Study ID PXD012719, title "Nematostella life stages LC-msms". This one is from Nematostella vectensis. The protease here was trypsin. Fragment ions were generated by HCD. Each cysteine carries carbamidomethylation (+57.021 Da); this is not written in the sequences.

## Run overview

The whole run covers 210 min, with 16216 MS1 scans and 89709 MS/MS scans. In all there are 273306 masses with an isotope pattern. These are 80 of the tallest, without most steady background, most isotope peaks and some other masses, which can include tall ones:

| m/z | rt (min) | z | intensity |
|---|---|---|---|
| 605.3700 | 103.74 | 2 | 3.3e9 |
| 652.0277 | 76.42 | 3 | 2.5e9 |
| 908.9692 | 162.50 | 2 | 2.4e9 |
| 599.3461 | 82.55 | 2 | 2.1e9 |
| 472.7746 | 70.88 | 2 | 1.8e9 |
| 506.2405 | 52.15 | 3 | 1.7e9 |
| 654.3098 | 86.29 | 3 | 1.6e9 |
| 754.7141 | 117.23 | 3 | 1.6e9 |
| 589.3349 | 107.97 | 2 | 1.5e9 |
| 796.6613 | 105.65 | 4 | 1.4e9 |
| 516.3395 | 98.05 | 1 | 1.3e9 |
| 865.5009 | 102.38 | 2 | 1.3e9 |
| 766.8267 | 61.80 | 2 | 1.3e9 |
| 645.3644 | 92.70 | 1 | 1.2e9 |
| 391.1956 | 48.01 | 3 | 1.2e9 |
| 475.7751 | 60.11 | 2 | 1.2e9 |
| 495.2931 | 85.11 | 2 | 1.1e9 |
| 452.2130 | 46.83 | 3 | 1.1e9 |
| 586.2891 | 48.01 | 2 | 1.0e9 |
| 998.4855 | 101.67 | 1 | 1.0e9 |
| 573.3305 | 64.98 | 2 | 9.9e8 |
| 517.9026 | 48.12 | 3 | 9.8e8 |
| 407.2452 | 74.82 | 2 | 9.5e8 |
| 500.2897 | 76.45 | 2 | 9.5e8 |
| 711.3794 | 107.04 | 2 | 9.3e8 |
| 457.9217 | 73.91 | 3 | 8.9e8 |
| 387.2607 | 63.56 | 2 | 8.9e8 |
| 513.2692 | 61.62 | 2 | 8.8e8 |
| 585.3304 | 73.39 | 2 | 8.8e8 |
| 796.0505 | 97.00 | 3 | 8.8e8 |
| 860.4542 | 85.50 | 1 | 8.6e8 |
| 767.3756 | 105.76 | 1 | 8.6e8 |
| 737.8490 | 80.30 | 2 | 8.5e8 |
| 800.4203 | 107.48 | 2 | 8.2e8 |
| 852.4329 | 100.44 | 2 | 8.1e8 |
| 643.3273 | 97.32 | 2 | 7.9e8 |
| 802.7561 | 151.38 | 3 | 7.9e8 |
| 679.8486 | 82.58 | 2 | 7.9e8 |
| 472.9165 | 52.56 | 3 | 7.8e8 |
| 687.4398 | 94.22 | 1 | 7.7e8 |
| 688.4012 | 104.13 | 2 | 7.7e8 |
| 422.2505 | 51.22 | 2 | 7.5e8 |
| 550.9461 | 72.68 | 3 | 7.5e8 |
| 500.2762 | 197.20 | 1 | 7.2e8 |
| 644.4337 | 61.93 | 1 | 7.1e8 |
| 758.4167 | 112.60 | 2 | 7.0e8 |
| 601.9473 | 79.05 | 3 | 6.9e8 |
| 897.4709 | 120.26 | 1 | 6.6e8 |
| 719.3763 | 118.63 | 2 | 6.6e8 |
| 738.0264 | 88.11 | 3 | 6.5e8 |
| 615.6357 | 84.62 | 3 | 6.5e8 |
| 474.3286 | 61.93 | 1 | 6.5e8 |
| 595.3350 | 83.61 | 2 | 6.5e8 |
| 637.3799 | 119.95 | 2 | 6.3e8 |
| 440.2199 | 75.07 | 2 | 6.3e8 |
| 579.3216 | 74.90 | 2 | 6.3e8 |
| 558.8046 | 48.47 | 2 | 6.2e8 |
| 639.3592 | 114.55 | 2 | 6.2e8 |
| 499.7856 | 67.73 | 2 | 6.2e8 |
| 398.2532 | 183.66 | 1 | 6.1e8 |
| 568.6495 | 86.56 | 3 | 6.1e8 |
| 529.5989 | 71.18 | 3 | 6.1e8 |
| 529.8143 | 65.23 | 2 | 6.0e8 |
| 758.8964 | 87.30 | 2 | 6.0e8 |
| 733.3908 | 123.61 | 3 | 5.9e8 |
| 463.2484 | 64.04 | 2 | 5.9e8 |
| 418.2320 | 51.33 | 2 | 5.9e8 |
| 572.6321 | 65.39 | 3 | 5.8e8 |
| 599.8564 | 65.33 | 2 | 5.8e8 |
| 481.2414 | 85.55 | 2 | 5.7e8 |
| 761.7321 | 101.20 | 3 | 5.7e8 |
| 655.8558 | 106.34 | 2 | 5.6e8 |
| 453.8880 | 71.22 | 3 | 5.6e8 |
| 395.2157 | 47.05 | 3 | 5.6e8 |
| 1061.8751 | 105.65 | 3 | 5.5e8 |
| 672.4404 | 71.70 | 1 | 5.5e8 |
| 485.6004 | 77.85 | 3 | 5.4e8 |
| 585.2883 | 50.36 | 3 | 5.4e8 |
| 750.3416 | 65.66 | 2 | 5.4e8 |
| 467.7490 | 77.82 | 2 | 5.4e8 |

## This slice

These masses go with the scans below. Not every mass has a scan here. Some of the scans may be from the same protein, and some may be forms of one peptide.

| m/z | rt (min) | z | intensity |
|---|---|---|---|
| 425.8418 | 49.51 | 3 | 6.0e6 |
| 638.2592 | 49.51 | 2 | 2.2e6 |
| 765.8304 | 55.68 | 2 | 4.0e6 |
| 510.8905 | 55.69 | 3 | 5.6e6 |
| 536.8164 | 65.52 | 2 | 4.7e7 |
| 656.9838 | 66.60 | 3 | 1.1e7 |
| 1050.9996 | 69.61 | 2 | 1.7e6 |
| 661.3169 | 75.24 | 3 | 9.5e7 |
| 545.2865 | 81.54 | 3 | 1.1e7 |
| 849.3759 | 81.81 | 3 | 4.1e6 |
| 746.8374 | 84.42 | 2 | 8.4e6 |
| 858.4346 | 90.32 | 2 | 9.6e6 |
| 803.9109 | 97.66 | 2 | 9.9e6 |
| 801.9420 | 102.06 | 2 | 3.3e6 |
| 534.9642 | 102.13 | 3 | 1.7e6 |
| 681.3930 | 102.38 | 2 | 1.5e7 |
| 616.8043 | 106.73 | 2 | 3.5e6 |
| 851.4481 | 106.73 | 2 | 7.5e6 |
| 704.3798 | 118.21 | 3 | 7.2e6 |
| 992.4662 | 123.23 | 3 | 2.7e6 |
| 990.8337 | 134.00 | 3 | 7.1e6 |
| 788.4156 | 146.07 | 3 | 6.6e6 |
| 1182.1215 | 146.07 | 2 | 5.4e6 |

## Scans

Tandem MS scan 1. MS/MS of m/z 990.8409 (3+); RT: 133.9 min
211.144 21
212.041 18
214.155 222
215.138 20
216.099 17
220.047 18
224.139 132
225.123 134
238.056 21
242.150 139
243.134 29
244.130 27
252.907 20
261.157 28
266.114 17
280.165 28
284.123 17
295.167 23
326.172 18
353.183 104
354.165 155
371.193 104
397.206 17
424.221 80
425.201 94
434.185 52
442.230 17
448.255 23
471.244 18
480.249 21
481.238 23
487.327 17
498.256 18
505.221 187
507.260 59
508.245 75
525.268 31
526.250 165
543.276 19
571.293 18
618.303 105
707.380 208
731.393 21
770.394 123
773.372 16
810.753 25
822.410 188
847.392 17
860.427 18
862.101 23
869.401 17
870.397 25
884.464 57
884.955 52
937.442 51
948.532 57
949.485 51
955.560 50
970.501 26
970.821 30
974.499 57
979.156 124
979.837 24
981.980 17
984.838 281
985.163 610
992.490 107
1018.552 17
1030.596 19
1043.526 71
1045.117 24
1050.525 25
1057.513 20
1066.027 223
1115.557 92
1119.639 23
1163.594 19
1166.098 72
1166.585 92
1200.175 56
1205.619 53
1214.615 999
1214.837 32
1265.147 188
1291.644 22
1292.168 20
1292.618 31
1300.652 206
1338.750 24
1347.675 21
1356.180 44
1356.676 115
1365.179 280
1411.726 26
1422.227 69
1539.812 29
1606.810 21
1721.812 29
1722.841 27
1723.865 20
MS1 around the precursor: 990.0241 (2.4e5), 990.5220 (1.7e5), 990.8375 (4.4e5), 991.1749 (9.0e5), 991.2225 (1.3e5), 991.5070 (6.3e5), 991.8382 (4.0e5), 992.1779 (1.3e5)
Peak labels: a2 (214.155); internal LE-CO (215.138); b2-H2O (224.139); b2-NH3 (225.123); b2 (242.150); internal LE (243.134); b3-H2O (353.183); b3-NH3 (354.165); b3 (371.193); b4-H2O (424.221); b4-NH3 (425.201); b4 (442.230); b5-H2O (525.268); b5-NH3 (526.250); b5 (543.276); y6 (707.380); y13(2+) (770.394); y7 (822.410); y15(2+) (884.464); y8 (937.442); b9-NH3 (970.501); precursor-H2O(3+) (984.838); precursor-NH3(3+) (985.163); y17(2+) (992.490); y9 (1050.525); b10-NH3 (1057.513); y18(2+) (1066.027); y19(2+) (1115.557); y10 (1163.594); y20(2+) (1166.098); y21-H2O(2+) (1205.619); y21(2+) (1214.615); y22(2+) (1265.147); y23-H2O(2+) (1291.644); y23(2+) (1300.652); y24-H2O(2+) (1356.180); y24-NH3(2+) (1356.676); y24(2+) (1365.179); y13 (1539.812)
Possible identities:
  QLEATPTVFSELDRYGLIDDSFNLAR | good

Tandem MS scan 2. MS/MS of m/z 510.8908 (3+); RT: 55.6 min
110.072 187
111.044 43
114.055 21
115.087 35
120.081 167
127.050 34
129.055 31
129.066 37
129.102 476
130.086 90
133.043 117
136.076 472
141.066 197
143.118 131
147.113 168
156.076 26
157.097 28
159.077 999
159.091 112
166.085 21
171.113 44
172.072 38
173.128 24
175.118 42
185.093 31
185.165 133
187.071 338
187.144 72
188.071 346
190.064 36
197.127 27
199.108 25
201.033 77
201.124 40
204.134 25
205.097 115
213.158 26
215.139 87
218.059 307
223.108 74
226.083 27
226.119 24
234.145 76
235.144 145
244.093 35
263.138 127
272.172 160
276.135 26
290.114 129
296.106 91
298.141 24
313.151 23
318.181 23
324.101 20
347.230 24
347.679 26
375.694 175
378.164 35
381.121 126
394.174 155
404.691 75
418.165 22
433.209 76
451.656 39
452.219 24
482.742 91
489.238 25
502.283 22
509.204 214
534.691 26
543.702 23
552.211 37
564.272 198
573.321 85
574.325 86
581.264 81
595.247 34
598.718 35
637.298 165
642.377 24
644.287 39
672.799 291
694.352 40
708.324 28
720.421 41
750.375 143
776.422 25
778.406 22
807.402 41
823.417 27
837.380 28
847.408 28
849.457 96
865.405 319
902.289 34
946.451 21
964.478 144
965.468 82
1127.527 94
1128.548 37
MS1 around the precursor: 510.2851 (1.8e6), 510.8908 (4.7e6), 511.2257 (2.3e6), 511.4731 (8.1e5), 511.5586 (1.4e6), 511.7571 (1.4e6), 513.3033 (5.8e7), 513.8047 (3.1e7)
Peak labels: internal AG (129.066); y1-H2O (129.102); y1-NH3 (130.086); C(cam) immonium (133.043); Y immonium (136.076); y1 (147.113); a2 (159.077); b2 (187.071); internal GC-CO (190.064); internal GC (218.059); b3-H2O (226.083); y2 (234.145); internal YV-CO (235.144); b3 (244.093); internal YV (263.138); internal CY-CO (296.106); internal CY (324.101); y6(2+) (375.694); internal YVD (378.164); internal GCY (381.121); y3 (394.174); y7(2+) (433.209); y8(2+) (482.742); y4 (509.204); y9(2+) (564.272); y5 (637.298); y10(2+) (644.287); y11(2+) (672.799); y12(2+) (708.324); y6 (750.375); y7-H2O (847.408); y7 (865.405); y8 (964.478); y9 (1127.527)
Possible identities:
  DAGCYVDLKDCSK | firm

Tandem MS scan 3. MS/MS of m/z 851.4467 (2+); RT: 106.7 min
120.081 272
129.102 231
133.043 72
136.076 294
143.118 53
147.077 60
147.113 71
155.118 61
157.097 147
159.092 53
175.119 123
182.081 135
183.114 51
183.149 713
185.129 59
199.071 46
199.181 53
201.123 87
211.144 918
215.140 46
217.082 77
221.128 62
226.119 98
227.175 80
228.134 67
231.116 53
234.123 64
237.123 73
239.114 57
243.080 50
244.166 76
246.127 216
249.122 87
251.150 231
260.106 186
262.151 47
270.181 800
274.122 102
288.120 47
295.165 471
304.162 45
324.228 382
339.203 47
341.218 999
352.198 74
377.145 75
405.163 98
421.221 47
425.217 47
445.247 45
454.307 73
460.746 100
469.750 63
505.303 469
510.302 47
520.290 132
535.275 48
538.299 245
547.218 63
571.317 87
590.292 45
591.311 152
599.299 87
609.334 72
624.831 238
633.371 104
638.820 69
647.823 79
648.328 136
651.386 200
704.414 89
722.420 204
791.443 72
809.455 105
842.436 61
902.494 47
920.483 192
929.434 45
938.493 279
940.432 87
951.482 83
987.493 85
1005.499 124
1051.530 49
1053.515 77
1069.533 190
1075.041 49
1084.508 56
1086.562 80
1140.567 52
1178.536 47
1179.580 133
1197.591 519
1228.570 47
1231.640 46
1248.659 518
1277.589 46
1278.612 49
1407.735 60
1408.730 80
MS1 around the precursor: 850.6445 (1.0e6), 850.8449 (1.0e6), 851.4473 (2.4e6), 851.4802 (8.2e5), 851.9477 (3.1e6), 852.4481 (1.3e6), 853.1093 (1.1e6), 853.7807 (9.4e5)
Peak labels: Y immonium (136.076); y1 (182.081); b2 (251.150); internal ASE (288.120); y2 (295.165); internal PLL (324.228); internal QPL (339.203); b3 (352.198); b4-H2O (421.221); internal HTSV (425.217); b9-H2O(2+) (460.746); b9(2+) (469.750); y4 (505.303); a5 (510.302); b5-H2O (520.290); b10(2+) (535.275); b5 (538.299); b11-H2O(2+) (590.292); b11(2+) (599.299); y5 (633.371); b12-H2O(2+) (638.820); b12(2+) (647.823); b6 (651.386); b7-H2O (704.414); b7 (722.420); b8-H2O (791.443); b8 (809.455); precursor-H2O(2+) (842.436); b9-H2O (920.483); b9 (938.493); y9 (1051.530); b10 (1069.533); b11-H2O (1179.580); b11 (1197.591); b13 (1407.735); b13 iso1 (1408.730)
Possible identities:
  IHTSVIASEMQPLLY | firm

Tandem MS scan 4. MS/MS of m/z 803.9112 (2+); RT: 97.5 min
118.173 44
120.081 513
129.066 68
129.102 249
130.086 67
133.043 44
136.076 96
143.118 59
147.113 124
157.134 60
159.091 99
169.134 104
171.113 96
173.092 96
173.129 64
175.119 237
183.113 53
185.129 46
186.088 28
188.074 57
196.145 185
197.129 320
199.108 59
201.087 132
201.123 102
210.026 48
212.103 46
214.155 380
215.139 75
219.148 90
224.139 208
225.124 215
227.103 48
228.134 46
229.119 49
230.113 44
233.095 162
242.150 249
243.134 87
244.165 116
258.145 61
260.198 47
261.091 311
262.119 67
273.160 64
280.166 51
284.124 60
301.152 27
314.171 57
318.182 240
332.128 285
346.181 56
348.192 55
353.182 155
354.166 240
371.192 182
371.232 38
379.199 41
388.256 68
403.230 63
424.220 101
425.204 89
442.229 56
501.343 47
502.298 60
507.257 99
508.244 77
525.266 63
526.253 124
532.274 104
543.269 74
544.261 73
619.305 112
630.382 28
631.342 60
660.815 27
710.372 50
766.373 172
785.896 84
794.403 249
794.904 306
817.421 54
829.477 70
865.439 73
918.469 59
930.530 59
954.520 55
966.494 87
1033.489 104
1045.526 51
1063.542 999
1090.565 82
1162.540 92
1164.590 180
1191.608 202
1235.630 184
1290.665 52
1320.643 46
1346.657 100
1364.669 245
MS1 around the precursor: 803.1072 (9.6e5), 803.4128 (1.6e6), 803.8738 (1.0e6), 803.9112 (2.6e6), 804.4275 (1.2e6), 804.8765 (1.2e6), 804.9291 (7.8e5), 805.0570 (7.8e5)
Peak labels: F immonium (120.081); internal TP-CO (171.113); internal AT (173.092); internal TV-CO (173.129); y1 (175.119); internal TV-H2O (183.113); internal TP (199.108); internal EA (201.087); internal TV (201.123); a2 (214.155); internal LE-CO (215.139); b2-H2O (224.139); b2-NH3 (225.124); internal LD (229.119); b2 (242.150); internal LE (243.134); internal LEA (314.171); internal TVF (348.192); b3-H2O (353.182); b3-NH3 (354.166); b3 (371.192); y3 (403.230); b4-H2O (424.220); b4-NH3 (425.204); b4 (442.229); b5-H2O (525.266); b5-NH3 (526.253); y4 (532.274); y5 (619.305); y6 (766.373); precursor-H2O(2+) (794.403); precursor-NH3(2+) (794.904); y7 (865.439); y8 (966.494); y9-H2O (1045.526); y9 (1063.542); y10 (1164.590); y11 (1235.630); y12-H2O (1346.657); y12 (1364.669)
Possible identities:
  QLEATPTVFSELDR at M+1 | firm

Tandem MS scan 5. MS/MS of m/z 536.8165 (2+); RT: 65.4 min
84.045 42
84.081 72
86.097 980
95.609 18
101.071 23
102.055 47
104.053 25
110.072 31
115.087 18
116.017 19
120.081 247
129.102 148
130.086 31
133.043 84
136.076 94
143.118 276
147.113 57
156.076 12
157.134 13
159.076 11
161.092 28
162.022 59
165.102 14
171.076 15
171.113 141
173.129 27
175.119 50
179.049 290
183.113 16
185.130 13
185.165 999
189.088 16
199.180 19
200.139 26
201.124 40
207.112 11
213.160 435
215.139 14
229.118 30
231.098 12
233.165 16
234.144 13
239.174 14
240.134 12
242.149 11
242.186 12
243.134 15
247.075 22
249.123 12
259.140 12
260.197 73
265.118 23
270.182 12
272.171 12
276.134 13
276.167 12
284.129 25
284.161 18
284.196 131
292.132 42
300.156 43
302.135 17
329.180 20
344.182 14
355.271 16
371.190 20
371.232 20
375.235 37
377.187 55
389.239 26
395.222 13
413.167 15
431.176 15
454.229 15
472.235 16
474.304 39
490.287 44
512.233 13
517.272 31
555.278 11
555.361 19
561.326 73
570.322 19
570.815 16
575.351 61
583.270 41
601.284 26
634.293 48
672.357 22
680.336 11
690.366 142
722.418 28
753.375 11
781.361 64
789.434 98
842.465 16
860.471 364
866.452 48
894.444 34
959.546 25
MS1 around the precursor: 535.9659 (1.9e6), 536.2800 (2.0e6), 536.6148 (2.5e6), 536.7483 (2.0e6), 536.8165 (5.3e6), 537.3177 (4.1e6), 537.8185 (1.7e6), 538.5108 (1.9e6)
Peak labels: K-NH3 immonium (84.081); L/I immonium (86.097); y1-H2O (129.102); y1-NH3 (130.086); internal VA-CO (143.118); y1 (147.113); internal VA (171.113); a2 (185.165); b2 (213.160); y2 (234.144); internal VAV (270.182); b3 (284.196); y6(2+) (395.222); y5-H2O (672.357); y5 (690.366); y6 (789.434); y7-H2O (842.465); y7 (860.471); y8 (959.546)
Possible identities:
  IVAVRWNSK | tentative

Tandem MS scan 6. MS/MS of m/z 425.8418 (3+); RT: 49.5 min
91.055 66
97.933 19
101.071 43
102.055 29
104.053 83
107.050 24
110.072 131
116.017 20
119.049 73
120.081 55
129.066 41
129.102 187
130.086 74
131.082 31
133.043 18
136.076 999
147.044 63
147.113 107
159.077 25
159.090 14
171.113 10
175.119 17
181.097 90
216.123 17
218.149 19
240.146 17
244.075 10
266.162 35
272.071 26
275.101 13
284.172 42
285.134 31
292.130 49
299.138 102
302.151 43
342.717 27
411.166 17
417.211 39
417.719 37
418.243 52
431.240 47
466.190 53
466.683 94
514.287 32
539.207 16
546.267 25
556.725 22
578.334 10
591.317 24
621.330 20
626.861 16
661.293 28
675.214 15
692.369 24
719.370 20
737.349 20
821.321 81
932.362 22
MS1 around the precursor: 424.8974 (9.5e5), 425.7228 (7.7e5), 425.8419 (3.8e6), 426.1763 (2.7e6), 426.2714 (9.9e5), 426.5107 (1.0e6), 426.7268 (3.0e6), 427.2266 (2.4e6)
Peak labels: Q immonium (101.071); H immonium (110.072); F immonium (120.081); y1-H2O (129.102); y1-NH3 (130.086); C(cam) immonium (133.043); Y immonium (136.076); y1 (147.113); y3(2+) (216.123); y2-H2O (266.162); y2 (284.172); internal FH (285.134); internal YQ (292.130); a2 (299.138); y6(2+) (411.166); y3 (431.240); y7-H2O(2+) (466.190); y7-NH3(2+) (466.683); y4 (546.267); y8(2+) (556.725); y5 (661.293); y6 (821.321); y7-NH3 (932.362)
Possible identities:
  YYQCDDFHK | firm

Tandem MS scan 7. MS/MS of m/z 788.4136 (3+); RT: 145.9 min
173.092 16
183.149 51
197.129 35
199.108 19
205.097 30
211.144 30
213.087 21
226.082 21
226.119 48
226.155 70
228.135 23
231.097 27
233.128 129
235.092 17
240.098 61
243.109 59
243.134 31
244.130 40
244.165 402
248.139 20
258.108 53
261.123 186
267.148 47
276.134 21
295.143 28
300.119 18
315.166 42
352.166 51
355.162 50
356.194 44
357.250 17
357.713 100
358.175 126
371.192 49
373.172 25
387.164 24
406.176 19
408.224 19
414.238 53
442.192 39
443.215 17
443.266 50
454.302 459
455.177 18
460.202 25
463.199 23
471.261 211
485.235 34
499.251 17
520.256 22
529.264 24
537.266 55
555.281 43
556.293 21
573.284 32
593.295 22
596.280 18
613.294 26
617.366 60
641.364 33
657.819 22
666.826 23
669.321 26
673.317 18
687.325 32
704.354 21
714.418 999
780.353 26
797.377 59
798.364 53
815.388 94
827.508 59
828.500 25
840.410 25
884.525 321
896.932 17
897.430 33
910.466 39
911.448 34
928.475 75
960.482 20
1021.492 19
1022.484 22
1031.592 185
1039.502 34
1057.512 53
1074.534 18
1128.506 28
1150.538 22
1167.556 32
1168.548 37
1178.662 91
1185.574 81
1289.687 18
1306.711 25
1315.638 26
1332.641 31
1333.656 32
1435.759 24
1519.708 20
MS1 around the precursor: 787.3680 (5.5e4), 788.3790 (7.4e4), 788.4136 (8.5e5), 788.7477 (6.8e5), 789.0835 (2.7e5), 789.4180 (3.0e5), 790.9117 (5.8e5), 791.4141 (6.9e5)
Peak labels: internal AT (173.092); internal IP-CO (183.149); internal FG (205.097); internal IP (211.144); internal TE-H2O (213.087); b3-H2O (226.119); y2-H2O (226.155); internal LN (228.135); internal TE (231.097); internal PY-CO (233.128); internal EQ-H2O (240.098); internal NQ (243.109); internal LE (243.134); b3 (244.130); y2 (244.165); internal QF-CO (248.139); internal EQ (258.108); internal PY (261.123); internal FF-CO (267.148); internal QF (276.134); internal FF (295.143); internal SLN (315.166); internal FFG (352.166); b4-H2O (355.162); internal LNQ (356.194); y3 (357.250); y6(2+) (357.713); internal PYP (358.175); internal QLE (371.192); b4 (373.172); b5-H2O (442.192); y4 (454.302); b5 (460.202); internal IPYP (471.261); internal NQLE (485.235); internal QLEQ (499.251); b6-H2O (555.281); b6 (573.284); y5 (617.366); b7-H2O (669.321); b7 (687.325); y6 (714.418); b8-H2O (797.377); b8-NH3 (798.364); b8 (815.388); y7 (827.508); y8 (884.525); b9-H2O (910.466); b9-NH3 (911.448); b9 (928.475); y9 (1031.592); b10-H2O (1039.502); b10 (1057.512); b11-H2O (1167.556); b11-NH3 (1168.548); y10 (1178.662); b11 (1185.574); y11-NH3 (1289.687); y11 (1306.711); b12 (1332.641); b12 iso1 (1333.656); y12 (1435.759); b14-NH3 (1519.708)
Possible identities:
  AATESLNQLEQFFGIPYPLPK | firm

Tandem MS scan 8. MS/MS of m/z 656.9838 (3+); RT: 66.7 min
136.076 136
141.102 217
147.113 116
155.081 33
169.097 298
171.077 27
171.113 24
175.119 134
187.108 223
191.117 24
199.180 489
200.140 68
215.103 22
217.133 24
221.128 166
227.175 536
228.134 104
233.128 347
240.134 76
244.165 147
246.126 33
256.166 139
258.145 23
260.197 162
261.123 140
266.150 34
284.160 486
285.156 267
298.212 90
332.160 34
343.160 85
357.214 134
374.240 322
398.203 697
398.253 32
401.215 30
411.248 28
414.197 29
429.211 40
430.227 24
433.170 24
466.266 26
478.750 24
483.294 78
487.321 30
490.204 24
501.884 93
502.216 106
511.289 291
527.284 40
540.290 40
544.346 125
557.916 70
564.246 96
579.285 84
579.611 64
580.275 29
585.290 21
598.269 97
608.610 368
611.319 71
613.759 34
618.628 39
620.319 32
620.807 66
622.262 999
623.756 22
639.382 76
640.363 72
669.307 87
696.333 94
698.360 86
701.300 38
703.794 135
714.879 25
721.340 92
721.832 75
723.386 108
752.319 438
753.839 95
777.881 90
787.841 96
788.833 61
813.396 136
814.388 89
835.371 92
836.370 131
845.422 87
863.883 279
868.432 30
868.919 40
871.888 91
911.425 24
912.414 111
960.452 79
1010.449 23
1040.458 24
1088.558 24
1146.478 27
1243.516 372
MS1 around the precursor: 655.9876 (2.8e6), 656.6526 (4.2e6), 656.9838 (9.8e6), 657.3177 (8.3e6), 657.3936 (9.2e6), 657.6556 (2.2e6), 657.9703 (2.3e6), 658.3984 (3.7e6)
Peak labels: Y immonium (136.076); y1 (147.113); a2 (199.180); b2 (227.175); internal APA (240.134); y2-H2O (258.145); internal PAP (266.150); b3 (298.212); internal APY (332.160); internal PAPY (429.211); y14(3+) (557.916); y4 (564.246); y10-NH3(2+) (613.759); y10(2+) (622.262); y5 (701.300); y11(2+) (703.794); y12(2+) (752.319); y13(2+) (787.841); y6 (814.388); y14(2+) (836.370); y15(2+) (871.888); y9 (1146.478); y10 (1243.516)
Possible identities:
  LLAPAPYPGCDLHCQEK | firm

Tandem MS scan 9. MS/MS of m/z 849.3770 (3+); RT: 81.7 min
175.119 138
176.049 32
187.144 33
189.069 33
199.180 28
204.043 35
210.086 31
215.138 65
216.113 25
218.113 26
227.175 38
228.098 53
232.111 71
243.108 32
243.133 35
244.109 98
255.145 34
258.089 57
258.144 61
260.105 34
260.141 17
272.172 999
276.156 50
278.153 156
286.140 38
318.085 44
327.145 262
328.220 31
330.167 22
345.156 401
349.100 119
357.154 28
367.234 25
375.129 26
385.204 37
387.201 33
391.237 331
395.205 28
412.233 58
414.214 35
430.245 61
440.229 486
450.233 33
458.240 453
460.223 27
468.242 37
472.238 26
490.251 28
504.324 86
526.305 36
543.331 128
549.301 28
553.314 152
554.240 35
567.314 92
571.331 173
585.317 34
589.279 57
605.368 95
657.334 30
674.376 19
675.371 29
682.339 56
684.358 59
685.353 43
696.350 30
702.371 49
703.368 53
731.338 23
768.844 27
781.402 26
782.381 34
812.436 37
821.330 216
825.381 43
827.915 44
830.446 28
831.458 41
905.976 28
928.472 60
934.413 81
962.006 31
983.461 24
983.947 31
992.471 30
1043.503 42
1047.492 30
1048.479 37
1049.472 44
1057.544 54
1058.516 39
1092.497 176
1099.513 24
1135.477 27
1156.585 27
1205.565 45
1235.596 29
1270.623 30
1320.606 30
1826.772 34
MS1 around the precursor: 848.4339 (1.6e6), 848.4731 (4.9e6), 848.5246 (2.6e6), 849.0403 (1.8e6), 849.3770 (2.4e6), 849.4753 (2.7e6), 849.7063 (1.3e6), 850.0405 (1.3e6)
Peak labels: y1 (175.119); b2 (189.069); y2-NH3 (255.145); y2 (272.172); b3 (349.100); y3 (387.201); y16-NH3(2+) (983.461); y17(2+) (1049.472); y9 (1092.497); y10 (1205.565)
Possible identities:
  GMCVDNNYCLLLPNGHYHDPR at M+1 | fair
  GMCVDN[Deamidated]NYCLLLPNGHYHDPR | speculative
The 1 Da shift has two readings: isotope or deamidation.

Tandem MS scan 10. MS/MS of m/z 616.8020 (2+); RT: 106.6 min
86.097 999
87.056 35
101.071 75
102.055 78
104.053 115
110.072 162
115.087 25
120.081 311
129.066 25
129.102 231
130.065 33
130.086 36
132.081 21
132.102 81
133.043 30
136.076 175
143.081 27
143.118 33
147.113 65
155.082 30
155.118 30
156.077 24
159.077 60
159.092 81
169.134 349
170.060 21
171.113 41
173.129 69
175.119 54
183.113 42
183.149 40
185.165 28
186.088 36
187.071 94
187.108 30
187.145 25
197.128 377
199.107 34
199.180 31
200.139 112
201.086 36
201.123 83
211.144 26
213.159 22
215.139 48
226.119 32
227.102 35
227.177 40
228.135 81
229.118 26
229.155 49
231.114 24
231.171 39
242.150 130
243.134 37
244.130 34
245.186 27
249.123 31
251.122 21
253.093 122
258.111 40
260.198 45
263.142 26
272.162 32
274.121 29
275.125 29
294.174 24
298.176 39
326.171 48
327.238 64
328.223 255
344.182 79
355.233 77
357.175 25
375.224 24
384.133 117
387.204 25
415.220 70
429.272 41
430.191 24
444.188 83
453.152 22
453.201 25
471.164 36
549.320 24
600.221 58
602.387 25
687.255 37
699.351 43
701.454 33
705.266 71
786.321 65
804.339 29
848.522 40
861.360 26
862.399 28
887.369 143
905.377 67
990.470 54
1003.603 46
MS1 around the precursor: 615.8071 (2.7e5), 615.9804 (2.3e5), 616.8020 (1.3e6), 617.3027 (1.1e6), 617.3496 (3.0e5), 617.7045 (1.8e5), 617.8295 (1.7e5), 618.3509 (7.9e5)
Peak labels: L/I immonium (86.097); M immonium (104.053); H immonium (110.072); F immonium (120.081); y1 (132.102); internal PV-CO (169.134); internal TP-CO (171.113); internal VT-CO (173.129); internal VT-H2O (183.113); internal SV (187.108); internal PV (197.128); internal TP (199.107); internal VT (201.123); y2-H2O (213.159); y2 (231.171); b2 (253.093); internal VTP (298.176); y3 (328.223); b3 (384.133); y4 (429.272); b8-H2O(2+) (444.188); b4-H2O (453.152); b8(2+) (453.201); b4 (471.164); b5-H2O (600.221); b6-H2O (687.255); b6 (705.266); b7-H2O (786.321); b7 (804.339); b8-H2O (887.369); b8 (905.377)
Possible identities:
  DHMSFSVTPVL | firm

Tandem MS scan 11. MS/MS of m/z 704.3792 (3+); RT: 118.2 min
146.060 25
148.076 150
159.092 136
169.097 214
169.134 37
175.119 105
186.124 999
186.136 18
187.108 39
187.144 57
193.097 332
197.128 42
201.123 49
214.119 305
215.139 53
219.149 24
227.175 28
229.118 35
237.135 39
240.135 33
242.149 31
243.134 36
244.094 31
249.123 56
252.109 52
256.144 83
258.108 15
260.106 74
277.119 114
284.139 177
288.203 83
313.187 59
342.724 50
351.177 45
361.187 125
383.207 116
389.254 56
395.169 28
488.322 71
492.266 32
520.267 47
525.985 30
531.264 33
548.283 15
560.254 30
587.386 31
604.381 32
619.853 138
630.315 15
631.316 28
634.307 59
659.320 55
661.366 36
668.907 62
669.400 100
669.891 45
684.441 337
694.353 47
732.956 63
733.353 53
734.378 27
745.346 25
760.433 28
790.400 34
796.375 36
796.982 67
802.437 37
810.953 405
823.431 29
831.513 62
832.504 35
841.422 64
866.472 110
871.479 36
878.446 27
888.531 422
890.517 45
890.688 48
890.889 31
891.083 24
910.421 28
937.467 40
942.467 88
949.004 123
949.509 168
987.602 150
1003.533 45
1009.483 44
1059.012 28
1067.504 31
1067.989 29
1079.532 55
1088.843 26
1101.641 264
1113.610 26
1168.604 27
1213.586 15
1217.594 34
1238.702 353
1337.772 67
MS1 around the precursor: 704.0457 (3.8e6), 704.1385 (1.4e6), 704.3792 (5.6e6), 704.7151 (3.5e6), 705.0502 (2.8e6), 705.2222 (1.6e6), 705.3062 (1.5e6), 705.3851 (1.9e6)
Peak labels: W immonium (159.092); internal PV-CO (169.134); y1 (175.119); a2 (186.124); internal TI-CO (187.144); internal PV (197.128); internal VT (201.123); b2 (214.119); internal TI (215.139); internal VH (237.135); internal FE-CO (249.123); internal HN (252.109); internal PW-CO (256.144); internal FE (277.119); internal PW (284.139); y2 (288.203); y6(2+) (342.724); internal VHN (351.177); b3 (361.187); internal PWV (383.207); y3 (389.254); y4 (488.322); internal PWVH (520.267); internal FEPW (560.254); y5 (587.386); y11(2+) (619.853); b11-H2O(2+) (631.316); internal PWVHN (634.307); y6 (684.441); y14-NH3(2+) (802.437); y14(2+) (810.953); y7 (831.513); y15-H2O(2+) (866.472); y8 (888.531); y16(2+) (949.004); y16(2+) iso1 (949.509); y9 (987.602); b8 (1009.483); y10 (1101.641); y11 (1238.702); y12 (1337.772)
Possible identities:
  NVFEPWVHNVGFPVVTIR at M+1 | firm

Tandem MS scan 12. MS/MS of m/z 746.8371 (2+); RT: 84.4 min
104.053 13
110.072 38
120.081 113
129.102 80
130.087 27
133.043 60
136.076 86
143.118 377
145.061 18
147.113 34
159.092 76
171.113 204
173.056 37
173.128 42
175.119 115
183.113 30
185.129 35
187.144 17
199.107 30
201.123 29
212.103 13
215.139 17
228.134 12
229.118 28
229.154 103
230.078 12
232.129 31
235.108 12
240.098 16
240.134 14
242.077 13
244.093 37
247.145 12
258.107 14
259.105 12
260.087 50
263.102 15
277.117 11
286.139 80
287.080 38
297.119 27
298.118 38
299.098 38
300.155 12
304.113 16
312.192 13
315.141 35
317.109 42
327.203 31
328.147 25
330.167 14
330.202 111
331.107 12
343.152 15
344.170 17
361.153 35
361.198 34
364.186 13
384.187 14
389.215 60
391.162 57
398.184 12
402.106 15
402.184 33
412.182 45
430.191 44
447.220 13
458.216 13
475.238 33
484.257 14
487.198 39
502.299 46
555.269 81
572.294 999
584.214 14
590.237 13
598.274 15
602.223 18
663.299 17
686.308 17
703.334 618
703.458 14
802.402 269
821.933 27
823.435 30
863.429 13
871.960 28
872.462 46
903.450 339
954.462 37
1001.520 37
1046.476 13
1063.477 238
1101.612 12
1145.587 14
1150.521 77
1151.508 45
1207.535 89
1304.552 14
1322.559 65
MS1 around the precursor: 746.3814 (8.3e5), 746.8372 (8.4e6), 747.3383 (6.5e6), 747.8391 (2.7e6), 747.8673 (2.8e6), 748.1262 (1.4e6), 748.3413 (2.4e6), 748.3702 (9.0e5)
Peak labels: M immonium (104.053); C(cam) immonium (133.043); a2 (143.118); internal GS (145.061); W immonium (159.092); b2 (171.113); internal DG (173.056); internal TV-CO (173.128); y1 (175.119); internal TV-H2O (183.113); internal TV (201.123); internal PN (212.103); internal LD (229.118); internal DGS-H2O (242.077); internal DGS (260.087); b3 (286.139); y2-NH3 (344.170); internal CTV (361.153); y2 (361.198); internal PNW (398.184); b5-H2O (412.182); b5 (430.191); y3-NH3 (458.216); y3 (475.238); y4-NH3 (555.269); y4 (572.294); y5-NH3 (686.308); y5 (703.334); y6 (802.402); y7 (903.450); y8 (1063.477); y9 (1150.521); y10 (1207.535); y11-H2O (1304.552); y11 (1322.559)
Possible identities:
  GLDGSCTVMPNWR | firm

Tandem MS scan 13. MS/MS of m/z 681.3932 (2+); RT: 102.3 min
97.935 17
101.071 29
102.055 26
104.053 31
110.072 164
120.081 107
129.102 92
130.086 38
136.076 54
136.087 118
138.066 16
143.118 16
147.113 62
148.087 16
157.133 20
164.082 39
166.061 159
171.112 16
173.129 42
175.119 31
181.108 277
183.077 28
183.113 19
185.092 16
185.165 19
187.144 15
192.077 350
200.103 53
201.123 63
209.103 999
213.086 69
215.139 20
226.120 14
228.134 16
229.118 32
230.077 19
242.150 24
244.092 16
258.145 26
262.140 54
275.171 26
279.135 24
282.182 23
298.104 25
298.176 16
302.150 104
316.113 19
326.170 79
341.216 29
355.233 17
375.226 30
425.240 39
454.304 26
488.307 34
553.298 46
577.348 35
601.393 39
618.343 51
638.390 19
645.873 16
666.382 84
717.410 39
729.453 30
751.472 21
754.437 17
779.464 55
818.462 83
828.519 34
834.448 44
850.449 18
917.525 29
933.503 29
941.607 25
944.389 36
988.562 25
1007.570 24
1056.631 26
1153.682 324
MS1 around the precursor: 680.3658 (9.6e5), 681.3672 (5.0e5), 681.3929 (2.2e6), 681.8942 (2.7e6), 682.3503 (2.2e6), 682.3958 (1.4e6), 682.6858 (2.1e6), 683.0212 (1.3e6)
Peak labels: -
Possible identities: unidentified

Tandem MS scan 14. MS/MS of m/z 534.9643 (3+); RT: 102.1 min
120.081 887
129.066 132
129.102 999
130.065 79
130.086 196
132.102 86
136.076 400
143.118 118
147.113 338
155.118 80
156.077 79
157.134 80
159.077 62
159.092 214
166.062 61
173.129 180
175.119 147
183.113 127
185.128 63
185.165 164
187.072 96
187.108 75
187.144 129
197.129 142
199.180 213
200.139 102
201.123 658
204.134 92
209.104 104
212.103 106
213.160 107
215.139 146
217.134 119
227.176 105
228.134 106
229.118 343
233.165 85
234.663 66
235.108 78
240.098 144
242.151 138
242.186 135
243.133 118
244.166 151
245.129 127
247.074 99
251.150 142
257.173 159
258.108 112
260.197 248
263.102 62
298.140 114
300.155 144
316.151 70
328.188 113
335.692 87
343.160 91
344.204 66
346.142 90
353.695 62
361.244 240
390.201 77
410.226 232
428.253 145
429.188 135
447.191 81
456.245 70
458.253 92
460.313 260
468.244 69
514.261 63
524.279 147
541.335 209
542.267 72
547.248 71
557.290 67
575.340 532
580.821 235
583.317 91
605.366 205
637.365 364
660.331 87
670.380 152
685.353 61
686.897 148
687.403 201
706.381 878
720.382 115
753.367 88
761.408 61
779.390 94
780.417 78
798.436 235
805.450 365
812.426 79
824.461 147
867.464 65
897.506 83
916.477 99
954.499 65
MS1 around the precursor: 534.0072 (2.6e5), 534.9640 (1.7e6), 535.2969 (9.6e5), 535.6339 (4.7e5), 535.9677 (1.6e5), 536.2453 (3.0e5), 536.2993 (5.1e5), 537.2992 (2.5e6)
Peak labels: y1-H2O (129.102); y1-NH3 (130.086); y1 (147.113); b2 (242.186); y2 (260.197); internal DVT-H2O (298.140); internal DAL (300.155); internal DVT (316.151); b6(2+) (335.692); internal VMD (346.142); y6(2+) (353.695); y3 (361.244); b4 (428.253); internal MDVT (447.191); y8-H2O(2+) (458.253); y4 (460.313); b5 (541.335); y5 (575.340); b6 (670.380); y6 (706.381); b13-NH3(2+) (720.382); b7 (798.436); y7 (805.450); b8 (897.506); y8-NH3 (916.477)
Possible identities:
  LKDALEQVMDVTLK | firm

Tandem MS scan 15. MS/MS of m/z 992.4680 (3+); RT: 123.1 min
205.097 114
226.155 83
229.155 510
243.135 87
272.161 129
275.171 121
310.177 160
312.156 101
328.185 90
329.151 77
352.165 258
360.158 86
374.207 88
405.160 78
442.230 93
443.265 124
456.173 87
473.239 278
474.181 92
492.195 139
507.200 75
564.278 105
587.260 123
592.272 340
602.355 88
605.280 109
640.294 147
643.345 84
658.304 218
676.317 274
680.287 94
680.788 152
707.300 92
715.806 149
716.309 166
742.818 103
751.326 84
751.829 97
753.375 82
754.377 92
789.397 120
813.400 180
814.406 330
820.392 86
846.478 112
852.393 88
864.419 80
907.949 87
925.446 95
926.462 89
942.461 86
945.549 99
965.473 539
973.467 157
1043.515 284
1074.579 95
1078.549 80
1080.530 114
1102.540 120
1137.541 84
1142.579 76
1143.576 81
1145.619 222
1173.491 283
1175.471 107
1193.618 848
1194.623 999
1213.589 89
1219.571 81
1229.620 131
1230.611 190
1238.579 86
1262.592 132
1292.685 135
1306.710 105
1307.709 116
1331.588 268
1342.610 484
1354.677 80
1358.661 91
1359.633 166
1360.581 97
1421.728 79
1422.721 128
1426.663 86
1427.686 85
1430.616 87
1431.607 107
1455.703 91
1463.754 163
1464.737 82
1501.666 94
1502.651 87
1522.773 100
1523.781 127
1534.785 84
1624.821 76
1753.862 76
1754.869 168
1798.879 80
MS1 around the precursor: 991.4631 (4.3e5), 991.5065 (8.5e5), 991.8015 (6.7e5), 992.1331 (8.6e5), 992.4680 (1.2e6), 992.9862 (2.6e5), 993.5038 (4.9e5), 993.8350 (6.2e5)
Peak labels: y2 (310.177); y3 (473.239); b11(2+) (587.260); y5 (643.345); b12(2+) (680.287); b12(2+) iso1 (680.788); b13-NH3(2+) (707.300); b13(2+) (715.806); b13(2+) iso1 (716.309); b14-NH3(2+) (742.818); b14(2+) (751.326); b14(2+) iso1 (751.829); y7 (814.406); y8-NH3 (925.446); y8 (942.461); y9 (1043.515); y10 (1142.579); y10 iso1 (1143.576); b11 (1173.491); y11 (1229.620); y12 (1358.661); b13 (1430.616); b13 iso1 (1431.607); b14 (1501.666)
Possible identities:
  HSYGNANTNDVWAALESVTQGNGIYYK at M+3 | firm

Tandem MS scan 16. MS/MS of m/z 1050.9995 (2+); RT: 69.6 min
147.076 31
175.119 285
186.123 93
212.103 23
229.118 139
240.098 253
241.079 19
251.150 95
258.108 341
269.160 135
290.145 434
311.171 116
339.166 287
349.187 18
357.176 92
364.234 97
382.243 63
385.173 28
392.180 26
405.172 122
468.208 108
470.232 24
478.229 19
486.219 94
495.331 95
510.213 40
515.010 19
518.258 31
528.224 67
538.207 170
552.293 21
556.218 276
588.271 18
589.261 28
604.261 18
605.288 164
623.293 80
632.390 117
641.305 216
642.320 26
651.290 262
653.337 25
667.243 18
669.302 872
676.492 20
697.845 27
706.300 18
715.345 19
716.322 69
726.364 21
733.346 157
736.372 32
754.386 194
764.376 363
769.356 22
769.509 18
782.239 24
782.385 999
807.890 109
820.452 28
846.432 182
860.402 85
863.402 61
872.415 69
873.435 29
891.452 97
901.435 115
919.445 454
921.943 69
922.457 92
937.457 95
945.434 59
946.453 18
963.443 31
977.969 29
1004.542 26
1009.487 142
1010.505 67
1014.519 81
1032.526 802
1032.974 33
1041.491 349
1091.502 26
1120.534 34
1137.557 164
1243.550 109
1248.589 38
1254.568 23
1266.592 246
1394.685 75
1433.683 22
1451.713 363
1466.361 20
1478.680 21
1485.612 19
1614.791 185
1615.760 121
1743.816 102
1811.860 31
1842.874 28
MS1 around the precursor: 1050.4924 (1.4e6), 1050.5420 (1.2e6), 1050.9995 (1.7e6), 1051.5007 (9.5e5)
Peak labels: -
Possible identities: unidentified

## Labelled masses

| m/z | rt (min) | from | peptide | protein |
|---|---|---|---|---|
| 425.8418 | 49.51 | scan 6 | YYQCDDFHK | Chitin-binding type-2 domain-containing protein (A7SN03) |
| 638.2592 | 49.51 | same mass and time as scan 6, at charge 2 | YYQCDDFHK | Chitin-binding type-2 domain-containing protein (A7SN03) |
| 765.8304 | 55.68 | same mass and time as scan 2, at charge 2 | DAGCYVDLKDCSK | Chitin-binding type-2 domain-containing protein (A7SN03) |
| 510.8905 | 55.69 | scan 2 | DAGCYVDLKDCSK | Chitin-binding type-2 domain-containing protein (A7SN03) |
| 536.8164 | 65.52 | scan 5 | IVAVRWNSK (only a guess) | - |
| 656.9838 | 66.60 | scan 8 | LLAPAPYPGCDLHCQEK | Chitin-binding type-2 domain-containing protein (A7SN03) |
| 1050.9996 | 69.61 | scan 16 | unlabelled | - |
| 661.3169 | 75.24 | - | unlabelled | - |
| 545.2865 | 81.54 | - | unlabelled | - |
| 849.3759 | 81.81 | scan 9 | GMCVDNNYCLLLPNGHYHDPR at M+1 (uncertain) | Chitin-binding type-2 domain-containing protein (A7SN03), if the peptide is right |
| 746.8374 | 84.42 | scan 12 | GLDGSCTVMPNWR | Chitin-binding type-2 domain-containing protein (A7SN03) |
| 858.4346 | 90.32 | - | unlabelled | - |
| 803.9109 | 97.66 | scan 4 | QLEATPTVFSELDR at M+1 | glutamyl aminopeptidase (A7S5H5) |
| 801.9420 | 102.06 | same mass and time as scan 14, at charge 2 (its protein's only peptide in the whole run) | LKDALEQVMDVTLK | Uncharacterized protein (A7RNV2) (rests on one peptide) |
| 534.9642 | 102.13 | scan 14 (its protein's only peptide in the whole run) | LKDALEQVMDVTLK | Uncharacterized protein (A7RNV2) (rests on one peptide) |
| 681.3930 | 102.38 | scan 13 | unlabelled | - |
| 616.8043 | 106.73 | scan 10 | DHMSFSVTPVL | glutamyl aminopeptidase (A7S5H5) |
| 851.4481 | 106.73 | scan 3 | IHTSVIASEMQPLLY | glutamyl aminopeptidase (A7S5H5) |
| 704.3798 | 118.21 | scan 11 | NVFEPWVHNVGFPVVTIR at M+1 | glutamyl aminopeptidase (A7S5H5) |
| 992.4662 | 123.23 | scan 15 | HSYGNANTNDVWAALESVTQGNGIYYK at M+3 | glutamyl aminopeptidase (A7S5H5) |
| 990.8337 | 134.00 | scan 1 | QLEATPTVFSELDRYGLIDDSFNLAR | glutamyl aminopeptidase (A7S5H5) |
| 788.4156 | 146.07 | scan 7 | AATESLNQLEQFFGIPYPLPK | glutamyl aminopeptidase (A7S5H5) |
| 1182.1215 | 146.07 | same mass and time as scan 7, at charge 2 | AATESLNQLEQFFGIPYPLPK | glutamyl aminopeptidase (A7S5H5) |

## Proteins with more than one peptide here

- Scans 1, 3, 4, 7, 10, 11 and 15: 7 peptides of glutamyl aminopeptidase (NEMVEDRAFT_v1g207110, A7S5H5). These scans cover residues 72-92, 255-299, 391-416, 523-533 and 557-571 of its 678 residues.
- Scans 2, 6, 8 and 12: 4 peptides of Chitin-binding type-2 domain-containing protein (NEMVEDRAFT_v1g214762, A7SN03). These scans cover residues 148-169 and 207-236 of its 446 residues. Scan 9 may belong here too.